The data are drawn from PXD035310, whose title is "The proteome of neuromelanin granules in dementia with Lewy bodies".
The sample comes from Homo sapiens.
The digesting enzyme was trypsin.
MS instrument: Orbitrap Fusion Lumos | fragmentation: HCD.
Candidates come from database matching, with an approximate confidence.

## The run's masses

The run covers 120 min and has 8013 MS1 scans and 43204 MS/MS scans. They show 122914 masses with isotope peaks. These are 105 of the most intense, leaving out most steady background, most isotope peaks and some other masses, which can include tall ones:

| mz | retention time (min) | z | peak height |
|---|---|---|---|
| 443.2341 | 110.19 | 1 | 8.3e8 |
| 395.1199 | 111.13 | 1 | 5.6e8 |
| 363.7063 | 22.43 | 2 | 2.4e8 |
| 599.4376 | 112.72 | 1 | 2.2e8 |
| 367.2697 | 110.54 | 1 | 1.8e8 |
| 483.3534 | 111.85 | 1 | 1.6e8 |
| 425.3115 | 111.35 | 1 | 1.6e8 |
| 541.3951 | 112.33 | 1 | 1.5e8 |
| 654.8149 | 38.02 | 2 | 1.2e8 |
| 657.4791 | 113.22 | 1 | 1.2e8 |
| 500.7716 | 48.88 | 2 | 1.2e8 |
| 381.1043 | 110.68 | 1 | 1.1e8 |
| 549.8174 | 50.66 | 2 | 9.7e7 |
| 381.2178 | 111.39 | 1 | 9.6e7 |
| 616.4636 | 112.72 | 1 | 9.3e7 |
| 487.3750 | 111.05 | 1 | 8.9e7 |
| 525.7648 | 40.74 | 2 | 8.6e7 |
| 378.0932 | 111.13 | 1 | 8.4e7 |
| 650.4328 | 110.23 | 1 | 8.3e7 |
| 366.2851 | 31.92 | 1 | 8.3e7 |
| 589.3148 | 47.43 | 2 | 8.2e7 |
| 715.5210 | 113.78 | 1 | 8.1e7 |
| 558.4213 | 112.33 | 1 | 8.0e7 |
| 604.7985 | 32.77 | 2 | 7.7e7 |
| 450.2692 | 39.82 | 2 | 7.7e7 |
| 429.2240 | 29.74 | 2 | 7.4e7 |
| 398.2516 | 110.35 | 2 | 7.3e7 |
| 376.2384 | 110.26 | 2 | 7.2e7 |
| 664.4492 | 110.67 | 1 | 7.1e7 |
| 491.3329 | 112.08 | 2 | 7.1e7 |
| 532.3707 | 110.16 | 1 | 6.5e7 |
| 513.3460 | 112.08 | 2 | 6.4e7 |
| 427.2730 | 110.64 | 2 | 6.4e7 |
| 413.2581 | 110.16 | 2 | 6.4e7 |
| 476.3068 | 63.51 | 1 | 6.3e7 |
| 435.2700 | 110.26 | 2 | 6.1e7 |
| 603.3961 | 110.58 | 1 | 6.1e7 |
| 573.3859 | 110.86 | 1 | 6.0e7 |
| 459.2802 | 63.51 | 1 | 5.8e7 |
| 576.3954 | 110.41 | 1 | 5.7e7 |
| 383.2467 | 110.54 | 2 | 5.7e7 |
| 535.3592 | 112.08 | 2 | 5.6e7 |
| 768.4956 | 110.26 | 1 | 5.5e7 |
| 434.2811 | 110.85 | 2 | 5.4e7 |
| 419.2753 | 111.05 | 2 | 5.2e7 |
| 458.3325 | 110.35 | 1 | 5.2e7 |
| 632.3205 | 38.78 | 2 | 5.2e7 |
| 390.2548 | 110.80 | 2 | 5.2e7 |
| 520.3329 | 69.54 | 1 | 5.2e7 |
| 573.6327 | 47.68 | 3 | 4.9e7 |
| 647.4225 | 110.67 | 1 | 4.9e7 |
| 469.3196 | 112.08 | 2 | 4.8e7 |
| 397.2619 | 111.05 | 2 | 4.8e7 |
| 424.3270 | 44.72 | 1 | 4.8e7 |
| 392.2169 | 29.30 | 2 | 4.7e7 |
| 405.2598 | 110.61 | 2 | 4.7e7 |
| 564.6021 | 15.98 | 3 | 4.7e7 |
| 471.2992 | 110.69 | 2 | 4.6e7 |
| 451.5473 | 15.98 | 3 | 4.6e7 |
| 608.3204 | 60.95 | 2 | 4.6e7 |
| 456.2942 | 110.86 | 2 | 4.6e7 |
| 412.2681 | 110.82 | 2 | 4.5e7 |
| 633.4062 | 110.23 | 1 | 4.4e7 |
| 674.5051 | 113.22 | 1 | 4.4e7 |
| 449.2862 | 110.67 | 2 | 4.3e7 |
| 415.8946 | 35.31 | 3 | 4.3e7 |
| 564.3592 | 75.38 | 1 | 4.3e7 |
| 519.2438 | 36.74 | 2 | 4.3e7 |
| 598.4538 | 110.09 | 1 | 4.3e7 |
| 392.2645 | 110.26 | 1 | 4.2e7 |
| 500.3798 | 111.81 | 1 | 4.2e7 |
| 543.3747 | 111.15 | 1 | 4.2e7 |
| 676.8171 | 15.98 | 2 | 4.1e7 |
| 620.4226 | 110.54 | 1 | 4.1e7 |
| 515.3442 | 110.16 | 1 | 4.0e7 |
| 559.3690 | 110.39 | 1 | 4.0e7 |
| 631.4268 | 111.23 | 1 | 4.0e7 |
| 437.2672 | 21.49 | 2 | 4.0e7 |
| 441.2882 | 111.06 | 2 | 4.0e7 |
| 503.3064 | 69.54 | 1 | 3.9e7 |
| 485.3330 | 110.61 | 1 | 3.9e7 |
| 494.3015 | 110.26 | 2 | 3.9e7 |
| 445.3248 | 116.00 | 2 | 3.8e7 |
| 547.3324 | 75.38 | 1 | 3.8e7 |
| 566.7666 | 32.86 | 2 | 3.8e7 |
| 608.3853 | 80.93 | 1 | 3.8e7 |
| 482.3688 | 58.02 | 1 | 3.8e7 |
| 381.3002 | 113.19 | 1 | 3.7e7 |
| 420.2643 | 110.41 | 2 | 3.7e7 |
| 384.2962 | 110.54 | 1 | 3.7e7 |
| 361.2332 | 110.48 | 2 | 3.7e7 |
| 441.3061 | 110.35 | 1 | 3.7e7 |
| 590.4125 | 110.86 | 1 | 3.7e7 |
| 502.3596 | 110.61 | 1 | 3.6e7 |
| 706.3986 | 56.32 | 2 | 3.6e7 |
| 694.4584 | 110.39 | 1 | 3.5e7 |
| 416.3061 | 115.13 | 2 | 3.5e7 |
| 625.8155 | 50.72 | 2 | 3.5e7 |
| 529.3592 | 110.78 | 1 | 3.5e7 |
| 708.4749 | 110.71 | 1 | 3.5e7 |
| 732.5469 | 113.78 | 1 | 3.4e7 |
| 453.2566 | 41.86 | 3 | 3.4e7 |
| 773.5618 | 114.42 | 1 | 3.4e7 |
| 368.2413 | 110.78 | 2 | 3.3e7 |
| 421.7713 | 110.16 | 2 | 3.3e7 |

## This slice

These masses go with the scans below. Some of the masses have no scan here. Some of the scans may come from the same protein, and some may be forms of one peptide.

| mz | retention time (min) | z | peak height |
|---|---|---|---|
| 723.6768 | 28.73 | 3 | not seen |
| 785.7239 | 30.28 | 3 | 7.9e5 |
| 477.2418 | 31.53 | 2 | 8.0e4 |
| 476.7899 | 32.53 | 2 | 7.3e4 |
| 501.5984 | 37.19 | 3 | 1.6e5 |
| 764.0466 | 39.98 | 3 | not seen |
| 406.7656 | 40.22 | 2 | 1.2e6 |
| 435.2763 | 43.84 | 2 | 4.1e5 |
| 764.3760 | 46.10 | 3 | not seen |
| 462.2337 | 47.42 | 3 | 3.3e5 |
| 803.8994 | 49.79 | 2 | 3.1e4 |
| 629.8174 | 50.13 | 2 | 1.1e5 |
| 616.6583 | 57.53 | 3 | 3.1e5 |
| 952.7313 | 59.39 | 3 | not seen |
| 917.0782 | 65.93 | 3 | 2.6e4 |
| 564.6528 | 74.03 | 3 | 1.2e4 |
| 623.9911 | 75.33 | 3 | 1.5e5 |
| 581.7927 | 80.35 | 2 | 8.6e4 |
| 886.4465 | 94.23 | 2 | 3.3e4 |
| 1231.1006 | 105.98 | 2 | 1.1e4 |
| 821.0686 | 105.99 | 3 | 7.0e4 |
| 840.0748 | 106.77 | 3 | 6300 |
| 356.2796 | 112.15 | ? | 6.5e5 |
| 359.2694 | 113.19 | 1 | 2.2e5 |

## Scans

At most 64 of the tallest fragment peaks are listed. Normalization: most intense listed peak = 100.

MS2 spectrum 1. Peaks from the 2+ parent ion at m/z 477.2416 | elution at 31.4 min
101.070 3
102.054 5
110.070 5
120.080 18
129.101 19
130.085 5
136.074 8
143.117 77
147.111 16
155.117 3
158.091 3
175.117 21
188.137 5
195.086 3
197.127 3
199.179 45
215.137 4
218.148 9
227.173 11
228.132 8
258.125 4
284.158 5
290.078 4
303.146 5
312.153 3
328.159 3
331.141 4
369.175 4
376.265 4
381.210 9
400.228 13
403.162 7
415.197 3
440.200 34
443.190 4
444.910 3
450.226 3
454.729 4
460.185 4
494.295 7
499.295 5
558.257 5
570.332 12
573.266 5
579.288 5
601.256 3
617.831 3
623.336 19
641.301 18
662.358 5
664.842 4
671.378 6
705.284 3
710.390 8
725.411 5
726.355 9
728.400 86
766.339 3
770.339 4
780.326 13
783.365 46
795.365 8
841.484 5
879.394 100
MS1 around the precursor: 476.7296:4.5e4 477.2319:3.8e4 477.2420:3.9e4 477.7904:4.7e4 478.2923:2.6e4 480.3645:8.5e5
Fragment ions:
147.111 y1+
218.148 y2+
381.210 y3+
494.295 y4+
623.336 y5+
783.365 y6+
331.141 b2+
460.185 b3+
573.266 b4+
129.101 y1-H2O+
130.085 y1-NH3+
766.339 y6-NH3+
143.117 a1+
303.146 a2+
403.162 C[Carbamidomethyl]EL internal
102.054 Imm-E
136.074 Imm-Y
Sequence: [Carbamidomethyl]-LC[Carbamidomethyl]ELYAK
Confidence: fairly high, 90%
Lower-ranked matches: none
Protein: Amine oxidase [flavin-containing] B (MAOB, P27338) (or a close relative)

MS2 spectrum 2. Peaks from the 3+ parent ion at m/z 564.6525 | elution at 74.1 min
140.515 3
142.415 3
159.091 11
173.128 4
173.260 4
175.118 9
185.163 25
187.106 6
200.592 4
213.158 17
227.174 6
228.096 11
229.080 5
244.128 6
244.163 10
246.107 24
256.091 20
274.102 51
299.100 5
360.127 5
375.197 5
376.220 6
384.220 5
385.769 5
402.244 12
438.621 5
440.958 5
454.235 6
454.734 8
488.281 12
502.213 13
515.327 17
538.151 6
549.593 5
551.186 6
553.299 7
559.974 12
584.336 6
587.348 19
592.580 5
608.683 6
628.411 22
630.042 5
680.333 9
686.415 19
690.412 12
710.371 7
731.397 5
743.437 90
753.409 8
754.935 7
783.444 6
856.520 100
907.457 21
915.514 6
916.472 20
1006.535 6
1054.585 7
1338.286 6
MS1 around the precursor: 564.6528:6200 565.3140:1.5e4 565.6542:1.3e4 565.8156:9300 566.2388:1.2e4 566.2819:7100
Fragment ions:
175.118 y1+
375.197 y3+
488.281 y4+
587.348 y5+
686.415 y6+
227.174 b2+
680.333 b6+
907.457 b8+
454.235 b8++
1006.535 b9+
553.299 b10++
Sequence: LLH[Carbamidomethyl]DSGLNVVVLEAR
Confidence: low, 50%
Lower-ranked matches: LLHD[Carbamidomethyl]SGLNVVVLEAR, very low, 15%; [Carbamidomethyl]-LLHDSGLNVVVLEAR, very low, 5%
Protein: Amine oxidase [flavin-containing] B (MAOB, P27338), if the peptide is right

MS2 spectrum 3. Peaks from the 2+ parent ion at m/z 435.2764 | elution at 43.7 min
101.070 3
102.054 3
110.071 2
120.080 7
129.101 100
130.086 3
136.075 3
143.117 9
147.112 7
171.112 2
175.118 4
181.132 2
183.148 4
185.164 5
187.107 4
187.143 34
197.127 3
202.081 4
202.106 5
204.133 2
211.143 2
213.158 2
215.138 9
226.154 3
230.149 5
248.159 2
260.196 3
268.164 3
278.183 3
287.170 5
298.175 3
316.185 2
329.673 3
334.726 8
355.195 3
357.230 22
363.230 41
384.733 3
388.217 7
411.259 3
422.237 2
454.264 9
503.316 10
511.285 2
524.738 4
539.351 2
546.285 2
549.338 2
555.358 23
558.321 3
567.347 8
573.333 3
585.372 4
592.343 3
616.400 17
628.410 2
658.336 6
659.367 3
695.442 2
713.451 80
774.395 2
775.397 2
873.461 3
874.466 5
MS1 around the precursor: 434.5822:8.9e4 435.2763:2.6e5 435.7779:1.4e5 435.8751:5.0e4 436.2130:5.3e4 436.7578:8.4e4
Fragment ions:
147.112 y1+
260.196 y2+
503.316 y5+
616.400 y6+
713.451 y7+
357.230 y7++
511.285 b5+
130.086 y1-NH3+
215.138 y4-NH3++
695.442 y7-H2O+
592.343 b6-H2O+
129.101 a1+
226.154 a2+
143.117 LG-CO internal
171.112 LG internal
183.148 PL-CO internal
185.164 VI-CO internal
187.107 SV internal
211.143 PL internal
213.158 VI internal
268.164 PLG internal
355.195 PLGS internal
454.264 PLGSV internal
567.347 PLGSVI internal
Sequence: [Carbamidomethyl]-VPLGSVIK
Confidence: fairly high, 90%
Lower-ranked matches: none
Protein: Amine oxidase [flavin-containing] B (MAOB, P27338)

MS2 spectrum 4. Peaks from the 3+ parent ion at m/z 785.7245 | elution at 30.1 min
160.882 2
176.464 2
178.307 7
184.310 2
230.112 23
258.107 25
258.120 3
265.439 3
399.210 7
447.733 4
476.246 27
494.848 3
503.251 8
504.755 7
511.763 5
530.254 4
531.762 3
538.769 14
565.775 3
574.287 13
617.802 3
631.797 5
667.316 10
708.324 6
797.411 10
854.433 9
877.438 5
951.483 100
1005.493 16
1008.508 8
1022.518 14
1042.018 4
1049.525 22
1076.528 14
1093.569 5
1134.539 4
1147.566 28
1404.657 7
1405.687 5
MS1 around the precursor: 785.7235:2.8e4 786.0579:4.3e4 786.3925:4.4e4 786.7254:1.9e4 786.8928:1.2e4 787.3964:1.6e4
Fragment ions:
797.411 y9+
399.210 y9++
854.433 y10+
951.483 y11+
476.246 y11++
1022.518 y12+
511.763 y12++
1049.525 y22++
258.107 b2+
877.438 b8+
1005.493 b9+
503.251 b9++
1134.539 b10+
631.797 b11++
667.316 b12++
1404.657 b13+
1076.528 y13-NH3+
538.769 y13-NH3++
230.112 a2+
Sequence: [Carbamidomethyl]-AEPPKAPEQEQAAPGPAAGGEAPK
Confidence: very low, 35%
Lower-ranked matches: none
Protein: Brain acid soluble protein 1 (BASP1, P80723), if the peptide is right

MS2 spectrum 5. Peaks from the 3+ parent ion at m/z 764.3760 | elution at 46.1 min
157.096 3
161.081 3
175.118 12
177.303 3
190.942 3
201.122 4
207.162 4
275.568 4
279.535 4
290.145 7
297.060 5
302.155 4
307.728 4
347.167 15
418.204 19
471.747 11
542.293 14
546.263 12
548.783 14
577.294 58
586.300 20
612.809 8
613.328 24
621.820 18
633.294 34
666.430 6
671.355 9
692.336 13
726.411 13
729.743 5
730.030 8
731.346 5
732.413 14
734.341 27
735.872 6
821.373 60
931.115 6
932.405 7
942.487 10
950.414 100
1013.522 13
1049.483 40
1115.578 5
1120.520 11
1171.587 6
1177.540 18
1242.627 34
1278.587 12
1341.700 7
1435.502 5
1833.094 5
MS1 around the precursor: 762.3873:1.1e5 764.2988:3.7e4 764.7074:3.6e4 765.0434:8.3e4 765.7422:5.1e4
Fragment ions:
175.118 y1+
290.145 y2+
347.167 y3+
418.204 y4+
546.263 y5+
633.294 y6+
734.341 y7+
821.373 y8+
950.414 y9+
1049.483 y10+
1120.520 y11+
1177.540 y12+
1278.587 y13+
942.487 b9+
471.747 b9++
1013.522 b10+
1171.587 b12+
586.300 b12++
1242.627 b13+
621.820 b13++
1341.700 b14+
671.355 b14++
735.872 b15++
932.405 y9-H2O+
548.783 b11-H2O++
577.294 b12-H2O++
612.809 b13-H2O++
157.096 GV internal
Sequence: K[Carboxymethyl]AEGVALTNATGAVESTSQAGDR
Confidence: medium, 65%
Lower-ranked matches: none
Protein: Protein kinase C and casein kinase substrate in neurons protein 1 (PACSIN1, Q9BY11), if the peptide is right

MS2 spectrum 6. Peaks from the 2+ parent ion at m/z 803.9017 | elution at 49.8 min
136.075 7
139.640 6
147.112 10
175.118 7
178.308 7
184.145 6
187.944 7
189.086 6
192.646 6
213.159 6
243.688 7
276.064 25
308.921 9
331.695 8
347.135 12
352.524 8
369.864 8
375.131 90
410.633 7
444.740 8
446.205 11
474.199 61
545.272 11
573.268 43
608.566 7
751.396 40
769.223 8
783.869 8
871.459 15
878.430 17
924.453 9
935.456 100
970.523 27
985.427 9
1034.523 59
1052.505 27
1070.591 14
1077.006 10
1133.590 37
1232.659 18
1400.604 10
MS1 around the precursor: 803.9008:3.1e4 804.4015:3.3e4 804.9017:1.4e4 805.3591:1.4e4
Fragment ions:
147.112 y1+
878.430 y10+
935.456 y11+
1034.523 y12+
1133.590 y13+
1232.659 y14+
276.064 b2+
375.131 b3+
474.199 b4+
573.268 b5+
871.459 y11-CH4SO+
970.523 y12-CH4SO+
347.135 a3+
446.205 a4+
545.272 a5+
Sequence: C[Carbamidomethyl]DVVVVGGGISGM[Oxidation]AAAK
Confidence: fairly high, 90%
Lower-ranked matches: none
Protein: Amine oxidase [flavin-containing] B (MAOB, P27338)

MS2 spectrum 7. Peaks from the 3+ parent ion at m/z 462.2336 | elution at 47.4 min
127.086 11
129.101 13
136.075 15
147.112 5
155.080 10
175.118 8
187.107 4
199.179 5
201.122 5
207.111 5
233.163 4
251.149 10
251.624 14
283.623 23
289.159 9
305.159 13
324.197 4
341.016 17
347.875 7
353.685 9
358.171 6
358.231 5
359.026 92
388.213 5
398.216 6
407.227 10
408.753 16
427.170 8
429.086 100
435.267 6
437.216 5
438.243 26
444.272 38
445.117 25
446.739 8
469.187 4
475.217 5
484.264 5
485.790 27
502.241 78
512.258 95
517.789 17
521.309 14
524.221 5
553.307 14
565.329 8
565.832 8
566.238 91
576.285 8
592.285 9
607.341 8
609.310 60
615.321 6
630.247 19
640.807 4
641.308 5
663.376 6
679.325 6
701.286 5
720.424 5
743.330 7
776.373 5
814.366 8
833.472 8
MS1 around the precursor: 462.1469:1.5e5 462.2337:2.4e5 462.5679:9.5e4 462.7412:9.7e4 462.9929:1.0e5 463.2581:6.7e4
Fragment ions:
175.118 y1+
469.187 y3+
566.238 y4+
283.623 y4++
679.325 y5+
776.373 y6+
437.216 y7++
251.149 b2+
398.216 b3+
512.258 b4+
609.310 b5+
305.159 b5++
353.685 b6++
502.241 y4-CH4SO+
251.624 y4-CH4SO++
615.321 y5-CH4SO+
592.285 b5-NH3+
484.264 a4+
Sequence: IHFNPPLPM[Oxidation]M[Oxidation]R
Confidence: high, 99%
Lower-ranked matches: none
Protein: Amine oxidase [flavin-containing] B (MAOB, P27338)

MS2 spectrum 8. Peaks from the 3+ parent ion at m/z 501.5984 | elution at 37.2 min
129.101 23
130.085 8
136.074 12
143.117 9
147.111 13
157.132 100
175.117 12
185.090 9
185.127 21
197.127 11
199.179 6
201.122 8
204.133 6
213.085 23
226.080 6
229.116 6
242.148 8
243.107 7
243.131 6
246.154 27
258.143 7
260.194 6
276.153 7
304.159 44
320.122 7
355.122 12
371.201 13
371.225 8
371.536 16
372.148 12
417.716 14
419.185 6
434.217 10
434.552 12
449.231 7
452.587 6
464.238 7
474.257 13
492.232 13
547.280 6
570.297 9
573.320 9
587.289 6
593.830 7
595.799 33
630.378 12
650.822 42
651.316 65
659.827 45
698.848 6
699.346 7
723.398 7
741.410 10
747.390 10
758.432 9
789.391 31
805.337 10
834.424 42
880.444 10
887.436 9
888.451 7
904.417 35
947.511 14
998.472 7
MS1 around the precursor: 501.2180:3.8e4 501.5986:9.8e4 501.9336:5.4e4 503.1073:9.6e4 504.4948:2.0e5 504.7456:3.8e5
Fragment ions:
175.117 y1+
304.159 y2+
419.185 y3+
547.280 y4+
747.390 y6+
834.424 y7+
417.716 y7++
947.511 y8+
474.257 y8++
595.799 y10++
659.827 y11++
185.127 b2+
587.289 y10-NH3++
650.822 y11-H2O++
651.316 y11-NH3++
157.132 a2+
201.122 IS internal
242.148 IQ internal
243.107 QN internal
243.131 EI internal
372.148 QNE internal
Sequence: AIQNEISSLKDER
Confidence: high, 99%
Lower-ranked matches: none
Protein: Isoform 8 of Plectin (PLEC, Q15149-8)

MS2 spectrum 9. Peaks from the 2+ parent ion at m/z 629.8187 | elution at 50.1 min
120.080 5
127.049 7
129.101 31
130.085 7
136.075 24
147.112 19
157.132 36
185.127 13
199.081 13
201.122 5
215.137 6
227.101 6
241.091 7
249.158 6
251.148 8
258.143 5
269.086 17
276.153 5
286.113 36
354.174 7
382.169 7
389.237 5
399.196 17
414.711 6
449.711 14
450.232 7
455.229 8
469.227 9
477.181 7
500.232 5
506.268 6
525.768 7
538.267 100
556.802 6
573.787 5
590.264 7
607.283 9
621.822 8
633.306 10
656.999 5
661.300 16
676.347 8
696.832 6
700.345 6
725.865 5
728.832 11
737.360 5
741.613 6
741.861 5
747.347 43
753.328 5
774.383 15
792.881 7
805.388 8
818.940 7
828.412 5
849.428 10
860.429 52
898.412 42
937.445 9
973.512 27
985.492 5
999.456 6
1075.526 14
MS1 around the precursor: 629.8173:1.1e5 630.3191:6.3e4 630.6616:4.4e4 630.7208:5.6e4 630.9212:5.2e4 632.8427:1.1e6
Fragment ions:
147.112 y1+
276.153 y2+
389.237 y3+
633.306 y5+
747.347 y6+
860.429 y7+
973.512 y8+
286.113 b2+
399.196 b3+
129.101 y1-H2O+
130.085 y1-NH3+
258.143 y2-H2O+
269.086 b2-NH3+
382.169 b3-NH3+
Sequence: [Carbamidomethyl]-NNLLNEDLEK
Confidence: low, 60%
Lower-ranked matches: none
Protein: Protein kinase C and casein kinase substrate in neurons protein 1 (PACSIN1, Q9BY11), if the peptide is right

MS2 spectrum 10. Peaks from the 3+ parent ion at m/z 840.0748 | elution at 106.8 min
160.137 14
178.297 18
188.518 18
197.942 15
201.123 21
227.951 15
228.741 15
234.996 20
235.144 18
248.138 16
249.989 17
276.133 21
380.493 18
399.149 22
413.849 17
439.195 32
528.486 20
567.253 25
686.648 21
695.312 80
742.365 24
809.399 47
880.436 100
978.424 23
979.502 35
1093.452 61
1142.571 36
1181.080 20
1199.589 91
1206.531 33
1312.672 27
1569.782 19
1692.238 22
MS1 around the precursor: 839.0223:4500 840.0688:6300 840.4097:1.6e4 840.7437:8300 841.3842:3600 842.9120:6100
Fragment ions:
809.399 y7+
880.436 y8+
979.502 y9+
1142.571 y10+
1199.589 y11+
1312.672 y12+
276.133 b2+
439.195 b3+
567.253 b4+
695.312 b5+
978.424 b8+
1093.452 b9+
1206.531 b10+
248.138 a2+
399.149 PDAD internal
Sequence: [Carbamidomethyl]-AFYQQPDADIIGYVASEEAFVK
Confidence: medium, 70%
Lower-ranked matches: none
Protein: Clathrin light chain B (CLTB, P09497), if the peptide is right

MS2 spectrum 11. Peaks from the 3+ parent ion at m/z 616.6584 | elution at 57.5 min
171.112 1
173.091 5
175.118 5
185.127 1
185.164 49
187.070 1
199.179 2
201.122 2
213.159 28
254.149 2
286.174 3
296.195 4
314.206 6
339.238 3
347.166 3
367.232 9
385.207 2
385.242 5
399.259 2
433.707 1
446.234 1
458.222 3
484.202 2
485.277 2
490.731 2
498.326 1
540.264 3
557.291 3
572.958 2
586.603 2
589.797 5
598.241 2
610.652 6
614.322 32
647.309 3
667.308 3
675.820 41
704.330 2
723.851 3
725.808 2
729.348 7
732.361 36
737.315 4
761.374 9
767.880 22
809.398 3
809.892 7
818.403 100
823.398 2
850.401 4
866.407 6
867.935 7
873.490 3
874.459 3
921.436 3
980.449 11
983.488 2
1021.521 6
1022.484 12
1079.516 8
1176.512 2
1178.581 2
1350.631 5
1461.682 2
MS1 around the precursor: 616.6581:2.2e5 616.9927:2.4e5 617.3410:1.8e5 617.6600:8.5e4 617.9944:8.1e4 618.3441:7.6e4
Fragment ions:
175.118 y1+
347.166 y3+
446.234 y4+
614.322 y6+
729.348 y7+
866.407 y8+
433.707 y8++
980.449 y9+
490.731 y9++
1079.516 y10+
540.264 y10++
1178.581 y11+
589.797 y11++
647.309 y12++
1350.631 y13+
675.820 y13++
732.361 y14++
767.880 y15++
818.403 y16++
867.935 y17++
213.159 b2+
314.206 b3+
385.242 b4+
498.326 b5+
667.308 y13-NH3++
723.851 y14-NH3++
809.398 y16-H2O++
809.892 y16-NH3++
296.195 b3-H2O+
367.232 b4-H2O+
185.164 a2+
610.652 p-H2O+++
171.112 IG internal
173.091 TA internal
185.127 AI internal
201.122 VT internal
286.174 TAI internal
385.207 IGDV internal
Sequence: LVTAIGDVVNHDPAVGDR
Confidence: high, 99%
Lower-ranked matches: none
Protein: Glycogen phosphorylase, muscle form (PYGM, P11217)

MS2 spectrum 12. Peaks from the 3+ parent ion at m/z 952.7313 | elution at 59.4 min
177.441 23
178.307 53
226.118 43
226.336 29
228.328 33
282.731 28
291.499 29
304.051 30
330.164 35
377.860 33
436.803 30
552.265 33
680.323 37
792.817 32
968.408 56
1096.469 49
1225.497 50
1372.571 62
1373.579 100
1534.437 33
Fragment ions:
552.265 y4+
680.323 y5+
968.408 y7+
1096.469 y8+
1225.497 y9+
1372.571 y10+
1373.579 y10+ 13C
Sequence: TTPQYM[Oxidation]ENM[Oxidation]EQVFEQC[Carbamidomethyl]QQFEEK
Confidence: fairly high, 90%
Lower-ranked matches: none
Protein: Protein kinase C and casein kinase substrate in neurons protein 1 (PACSIN1, Q9BY11)

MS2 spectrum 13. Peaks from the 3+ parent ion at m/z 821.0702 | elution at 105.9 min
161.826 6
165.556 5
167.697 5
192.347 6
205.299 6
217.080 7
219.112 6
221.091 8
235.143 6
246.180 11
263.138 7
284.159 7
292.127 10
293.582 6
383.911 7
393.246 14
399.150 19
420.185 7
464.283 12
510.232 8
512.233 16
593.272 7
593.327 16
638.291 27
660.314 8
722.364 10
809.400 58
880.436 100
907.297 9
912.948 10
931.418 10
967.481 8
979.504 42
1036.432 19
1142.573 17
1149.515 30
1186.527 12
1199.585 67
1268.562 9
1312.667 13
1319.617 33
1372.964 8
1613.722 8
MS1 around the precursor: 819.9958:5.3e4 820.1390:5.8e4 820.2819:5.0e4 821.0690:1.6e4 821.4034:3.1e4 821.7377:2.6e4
Fragment ions:
246.180 y2+
393.246 y3+
464.283 y4+
593.327 y5+
722.364 y6+
809.400 y7+
880.436 y8+
979.504 y9+
1142.573 y10+
1199.585 y11+
1312.667 y12+
219.112 b2+
510.232 b4+
638.291 b5+
1036.432 b9+
1149.515 b10+
1319.617 b12+
967.481 y18-H2O++
217.080 SE internal
221.091 GY internal
235.143 YV-CO internal
263.138 YV internal
292.127 YQ internal
399.150 PDAD internal
420.185 YQQ internal
512.233 PDADI internal
Sequence: AFYQQPDADIIGYVASEEAFVK
Confidence: high, 99%
Lower-ranked matches: none
Protein: Clathrin light chain B (CLTB, P09497)

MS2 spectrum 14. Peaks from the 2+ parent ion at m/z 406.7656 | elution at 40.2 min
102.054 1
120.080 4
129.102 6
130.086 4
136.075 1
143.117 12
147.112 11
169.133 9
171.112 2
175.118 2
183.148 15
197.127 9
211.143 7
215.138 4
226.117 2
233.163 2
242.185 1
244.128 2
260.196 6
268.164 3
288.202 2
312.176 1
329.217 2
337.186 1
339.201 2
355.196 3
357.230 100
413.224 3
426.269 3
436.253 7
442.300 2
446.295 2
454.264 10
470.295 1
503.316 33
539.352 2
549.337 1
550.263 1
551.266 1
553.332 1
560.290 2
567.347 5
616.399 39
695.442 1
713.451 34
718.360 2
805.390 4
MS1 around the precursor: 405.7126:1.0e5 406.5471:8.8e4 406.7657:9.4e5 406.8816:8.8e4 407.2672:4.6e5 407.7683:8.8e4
Against scan 3, the neutral mass is about 57.02 Da lighter. Recurring here: scan 3's y1+, y2+, y5+, y6+, y7+ and y7++. Moved by the same mass: that scan's b5+ to 454.264.
Fragment ions:
147.112 y1+
260.196 y2+
446.295 y4+
503.316 y5+
616.399 y6+
713.451 y7+
357.230 y7++
197.127 b2+
454.264 b5+
553.332 b6+
129.102 y1-H2O+
130.086 y1-NH3+
242.185 y2-H2O+
215.138 y4-NH3++
695.442 y7-H2O+
436.253 b5-H2O+
169.133 a2+
426.269 a5+
143.117 LG-CO internal
171.112 LG internal
183.148 PL-CO internal
211.143 PL internal
226.117 GSV-H2O internal
244.128 GSV internal
268.164 PLG internal
355.196 PLGS internal
567.347 PLGSVI internal
Sequence: VPLGSVIK
Confidence: high, 99%
Lower-ranked matches: none
Protein: Amine oxidase [flavin-containing] B (MAOB, P27338)

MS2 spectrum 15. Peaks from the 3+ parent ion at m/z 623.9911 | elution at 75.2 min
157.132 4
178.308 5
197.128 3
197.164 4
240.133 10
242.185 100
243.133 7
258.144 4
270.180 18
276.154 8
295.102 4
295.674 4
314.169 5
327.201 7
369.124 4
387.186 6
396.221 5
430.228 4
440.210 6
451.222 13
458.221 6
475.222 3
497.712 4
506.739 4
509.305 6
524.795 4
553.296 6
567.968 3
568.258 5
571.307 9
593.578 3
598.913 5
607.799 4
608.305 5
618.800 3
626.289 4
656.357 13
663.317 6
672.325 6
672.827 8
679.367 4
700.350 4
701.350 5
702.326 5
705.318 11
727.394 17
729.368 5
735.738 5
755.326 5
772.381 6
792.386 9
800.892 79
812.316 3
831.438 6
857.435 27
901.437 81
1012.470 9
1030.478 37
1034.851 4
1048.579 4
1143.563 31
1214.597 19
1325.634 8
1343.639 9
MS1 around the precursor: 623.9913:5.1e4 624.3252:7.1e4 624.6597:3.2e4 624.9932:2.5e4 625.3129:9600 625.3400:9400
Fragment ions:
276.154 y2+
568.258 y4+
705.318 y5+
901.437 y7+
451.222 y7++
1030.478 y8+
1143.563 y9+
1214.597 y10+
607.799 y10++
1343.639 y11+
672.325 y11++
772.381 y13++
800.892 y14++
857.435 y15++
270.180 b2+
327.201 b3+
656.357 b6+
727.394 b7+
258.144 y2-H2O+
387.186 y3-H2O+
1012.470 y8-H2O+
506.739 y8-H2O++
1325.634 y11-H2O+
663.317 y11-H2O++
792.386 y14-NH3++
396.221 b4-H2O+
509.305 b5-H2O+
242.185 a2+
197.128 PV internal
243.133 LE internal
314.169 LEA internal
626.289 PVHYE internal
608.305 y10++ 13C
672.827 y11++ 13C
Sequence: [Carbamidomethyl]-VLGSLEALEPVHYEEK
Confidence: fairly high, 85%
Lower-ranked matches: none
Protein: Amine oxidase [flavin-containing] B (MAOB, P27338)

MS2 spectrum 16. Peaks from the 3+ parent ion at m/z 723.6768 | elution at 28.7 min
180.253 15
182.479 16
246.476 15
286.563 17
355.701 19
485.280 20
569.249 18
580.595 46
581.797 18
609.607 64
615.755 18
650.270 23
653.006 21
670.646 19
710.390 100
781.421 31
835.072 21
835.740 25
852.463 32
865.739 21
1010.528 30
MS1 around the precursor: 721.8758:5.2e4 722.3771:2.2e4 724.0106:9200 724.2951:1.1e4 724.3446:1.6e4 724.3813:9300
Fragment ions:
485.280 y5+
710.390 y7+
355.701 y7++
781.421 y8+
852.463 y9+
1010.528 y11+
650.270 b13-H2O++
Sequence: M[Oxidation]SHPSGPYSQASAAAPQPAAAR
Confidence: low, 60%
Lower-ranked matches: none
Protein: Rabphilin-3A (RPH3A, Q9Y2J0), if the peptide is right

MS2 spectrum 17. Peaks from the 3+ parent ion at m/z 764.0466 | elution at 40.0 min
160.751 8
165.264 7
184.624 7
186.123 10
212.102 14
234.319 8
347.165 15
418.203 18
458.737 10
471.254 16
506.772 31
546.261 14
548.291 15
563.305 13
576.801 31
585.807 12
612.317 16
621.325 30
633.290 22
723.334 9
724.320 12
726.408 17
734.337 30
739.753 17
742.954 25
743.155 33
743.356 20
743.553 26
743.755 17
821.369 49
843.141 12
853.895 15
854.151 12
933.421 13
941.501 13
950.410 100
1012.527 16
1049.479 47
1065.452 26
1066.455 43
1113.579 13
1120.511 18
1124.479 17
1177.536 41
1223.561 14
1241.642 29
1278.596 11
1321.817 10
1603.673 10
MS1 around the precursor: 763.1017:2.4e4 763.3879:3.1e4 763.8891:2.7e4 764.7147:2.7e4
Fragment ions:
347.165 y3+
418.203 y4+
546.261 y5+
633.290 y6+
734.337 y7+
821.369 y8+
950.410 y9+
1049.479 y10+
1120.511 y11+
1177.536 y12+
1278.596 y13+
186.123 b1+
726.408 b7+
941.501 b9+
471.254 b9++
1012.527 b10+
506.772 b10++
1113.579 b11+
585.807 b12++
1241.642 b13+
621.325 b13++
723.334 y15-H2O++
548.291 b11-H2O++
576.801 b12-H2O++
612.317 b13-H2O++
Sequence: [Carbamidomethyl]-KAEGVALTNATGAVESTSQAGDR
Confidence: medium, 75%
Lower-ranked matches: K[Carbamidomethyl]AEGVALTNATGAVESTSQAGDR, very low, 15%
Protein: Protein kinase C and casein kinase substrate in neurons protein 1 (PACSIN1, Q9BY11)

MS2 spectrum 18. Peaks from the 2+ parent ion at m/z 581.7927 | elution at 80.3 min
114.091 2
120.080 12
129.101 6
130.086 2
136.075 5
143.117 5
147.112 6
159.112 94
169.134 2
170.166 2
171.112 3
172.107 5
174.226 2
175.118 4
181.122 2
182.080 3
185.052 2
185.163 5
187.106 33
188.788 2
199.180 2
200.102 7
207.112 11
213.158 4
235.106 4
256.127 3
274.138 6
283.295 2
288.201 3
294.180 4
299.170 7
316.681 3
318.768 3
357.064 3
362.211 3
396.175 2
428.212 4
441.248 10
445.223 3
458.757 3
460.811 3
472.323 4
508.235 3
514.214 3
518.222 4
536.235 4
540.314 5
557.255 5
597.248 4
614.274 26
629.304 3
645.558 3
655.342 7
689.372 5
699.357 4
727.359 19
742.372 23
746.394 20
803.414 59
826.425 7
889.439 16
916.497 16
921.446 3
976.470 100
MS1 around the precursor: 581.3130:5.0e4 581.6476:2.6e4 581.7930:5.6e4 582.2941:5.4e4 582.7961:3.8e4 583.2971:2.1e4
Fragment ions:
147.112 y1+
294.180 y2+
441.248 y3+
540.314 y4+
655.342 y5+
742.372 y6+
889.439 y7+
445.223 y7++
976.470 y8+
187.106 b2+
274.138 b3+
508.235 b5+
129.101 y1-H2O+
130.086 y1-NH3+
256.127 b3-H2O+
159.112 a2+
207.112 SF-CO internal
235.106 SF internal
120.080 Imm-F
Sequence: SVSFSDVFFK
Confidence: high, 99%
Lower-ranked matches: none
Protein: NADH dehydrogenase [ubiquinone] 1 beta subcomplex subunit 3 (NDUFB3, O43676)

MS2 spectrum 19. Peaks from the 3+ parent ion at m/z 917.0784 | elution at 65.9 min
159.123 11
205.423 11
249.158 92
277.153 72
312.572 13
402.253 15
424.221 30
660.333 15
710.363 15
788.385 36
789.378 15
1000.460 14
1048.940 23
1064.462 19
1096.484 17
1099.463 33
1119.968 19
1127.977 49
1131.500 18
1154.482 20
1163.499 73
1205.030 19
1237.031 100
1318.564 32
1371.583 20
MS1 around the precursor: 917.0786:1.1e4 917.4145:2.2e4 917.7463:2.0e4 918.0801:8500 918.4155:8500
Fragment ions:
660.333 y6+
788.385 y8+
1064.462 y10+
1371.583 y13+
1048.940 y19++
1099.463 y20++
1127.977 y21++
1163.499 y22++
1237.031 y23++
1318.564 y24++
277.153 b2+
424.221 b3+
1000.460 y10-CH4SO+
1131.500 y22-CH4SO++
1205.030 y23-CH4SO++
249.158 a2+
Sequence: IYFAGTETATHWSGYM[Oxidation]EGAVEAGER
Confidence: fairly high, 90%
Lower-ranked matches: none
Protein: Amine oxidase [flavin-containing] B (MAOB, P27338)

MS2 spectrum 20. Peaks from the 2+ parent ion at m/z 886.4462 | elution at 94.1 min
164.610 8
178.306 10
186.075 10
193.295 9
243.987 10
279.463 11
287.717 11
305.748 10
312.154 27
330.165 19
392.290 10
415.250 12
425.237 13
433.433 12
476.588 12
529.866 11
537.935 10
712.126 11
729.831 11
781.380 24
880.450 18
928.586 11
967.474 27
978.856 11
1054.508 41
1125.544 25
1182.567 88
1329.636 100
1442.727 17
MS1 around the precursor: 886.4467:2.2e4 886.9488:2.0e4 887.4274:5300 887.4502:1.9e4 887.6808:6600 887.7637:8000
Fragment ions:
781.380 y7+
880.450 y8+
967.474 y9+
1054.508 y10+
1125.544 y11+
1182.567 y12+
1329.636 y13+
1442.727 y14+
330.165 b3+
312.154 b3-H2O+
425.237 b4-H2O+
Sequence: ESIIFGASSVDFSLSGR
Confidence: high, 99%
Lower-ranked matches: none
Protein: Guanine nucleotide-binding protein subunit beta-5 (GNB5, O14775)

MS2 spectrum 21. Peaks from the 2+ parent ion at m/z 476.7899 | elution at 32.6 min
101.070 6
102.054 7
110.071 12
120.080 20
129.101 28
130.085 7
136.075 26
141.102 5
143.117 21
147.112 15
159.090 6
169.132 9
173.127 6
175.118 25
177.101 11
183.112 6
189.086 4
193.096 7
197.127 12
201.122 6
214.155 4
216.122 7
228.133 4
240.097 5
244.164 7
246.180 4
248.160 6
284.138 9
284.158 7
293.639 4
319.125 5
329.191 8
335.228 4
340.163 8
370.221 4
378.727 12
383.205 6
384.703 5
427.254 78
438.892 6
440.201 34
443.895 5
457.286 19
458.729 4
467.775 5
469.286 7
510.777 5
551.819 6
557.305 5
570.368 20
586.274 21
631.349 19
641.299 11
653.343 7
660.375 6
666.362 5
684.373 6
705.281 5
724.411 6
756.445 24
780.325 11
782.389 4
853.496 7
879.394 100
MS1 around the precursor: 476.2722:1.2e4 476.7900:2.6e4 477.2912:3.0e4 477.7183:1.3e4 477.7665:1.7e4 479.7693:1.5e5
Fragment ions:
175.118 y1+
329.191 y3+
457.286 y4+
570.368 y5+
756.445 y6+
378.727 y6++
853.496 y7+
427.254 y7++
197.127 b2+
383.205 b3+
169.132 a2+
159.090 Imm-W
Sequence: VPWLKPGR
Confidence: high, 99%
Lower-ranked matches: none
Protein: Isoform 3 of Myelin basic protein (MBP, P02686-3)

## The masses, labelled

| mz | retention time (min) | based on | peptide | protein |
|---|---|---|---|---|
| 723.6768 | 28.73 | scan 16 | M[Oxidation]SHPSGPYSQASAAAPQPAAAR (uncertain) | RPH3A, if the peptide is right |
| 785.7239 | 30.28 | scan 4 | [Carbamidomethyl]-AEPPKAPEQEQAAPGPAAGGEAPK (only a guess) | BASP1, if the peptide is right |
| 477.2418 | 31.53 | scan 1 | [Carbamidomethyl]-LC[Carbamidomethyl]ELYAK | MAOB (or a close relative) |
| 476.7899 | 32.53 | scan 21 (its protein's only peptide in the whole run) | VPWLKPGR | MBP (rests on one peptide) |
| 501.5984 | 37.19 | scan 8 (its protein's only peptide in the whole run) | AIQNEISSLKDER | PLEC (rests on one peptide) |
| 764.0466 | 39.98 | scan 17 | [Carbamidomethyl]-KAEGVALTNATGAVESTSQAGDR (site uncertain) | PACSIN1 |
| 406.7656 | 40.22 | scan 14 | VPLGSVIK | MAOB |
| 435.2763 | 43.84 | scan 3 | [Carbamidomethyl]-VPLGSVIK | MAOB |
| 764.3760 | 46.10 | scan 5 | K[Carboxymethyl]AEGVALTNATGAVESTSQAGDR (uncertain) | PACSIN1, if the peptide is right |
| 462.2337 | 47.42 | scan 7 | IHFNPPLPM[Oxidation]M[Oxidation]R | MAOB |
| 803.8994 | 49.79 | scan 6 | C[Carbamidomethyl]DVVVVGGGISGM[Oxidation]AAAK | MAOB |
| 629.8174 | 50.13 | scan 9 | [Carbamidomethyl]-NNLLNEDLEK (uncertain) | PACSIN1, if the peptide is right |
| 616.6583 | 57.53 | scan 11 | LVTAIGDVVNHDPAVGDR | PYGM |
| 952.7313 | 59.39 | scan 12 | TTPQYM[Oxidation]ENM[Oxidation]EQVFEQC[Carbamidomethyl]QQFEEK | PACSIN1 |
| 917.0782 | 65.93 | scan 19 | IYFAGTETATHWSGYM[Oxidation]EGAVEAGER | MAOB |
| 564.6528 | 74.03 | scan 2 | LLH[Carbamidomethyl]DSGLNVVVLEAR (uncertain) | MAOB, if the peptide is right |
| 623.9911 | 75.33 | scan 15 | [Carbamidomethyl]-VLGSLEALEPVHYEEK | MAOB |
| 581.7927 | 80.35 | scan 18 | SVSFSDVFFK | NDUFB3 |
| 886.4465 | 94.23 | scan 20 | ESIIFGASSVDFSLSGR | GNB5 |
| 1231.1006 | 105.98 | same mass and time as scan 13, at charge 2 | AFYQQPDADIIGYVASEEAFVK | CLTB |
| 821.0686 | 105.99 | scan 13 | AFYQQPDADIIGYVASEEAFVK | CLTB |
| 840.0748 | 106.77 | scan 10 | [Carbamidomethyl]-AFYQQPDADIIGYVASEEAFVK (uncertain) | CLTB, if the peptide is right |
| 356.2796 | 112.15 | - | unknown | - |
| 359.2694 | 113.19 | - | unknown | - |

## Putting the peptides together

- Scans 1, 3, 6, 7, 14, 15 and 19: 6 peptides of Amine oxidase [flavin-containing] B (MAOB, P27338). These scans cover residues 5-21, 272-282, 289-296, 364-386 and 421-445 of its 520 residues. 1 of the peptides could also come from a close relative. Scan 2 may belong here too.
- Scans 12 and 17: 2 peptides of Protein kinase C and casein kinase substrate in neurons protein 1 (PACSIN1, Q9BY11). These scans cover residues 219-240 and 322-344 of its 444 residues. Scans 5 and 9 may belong here too.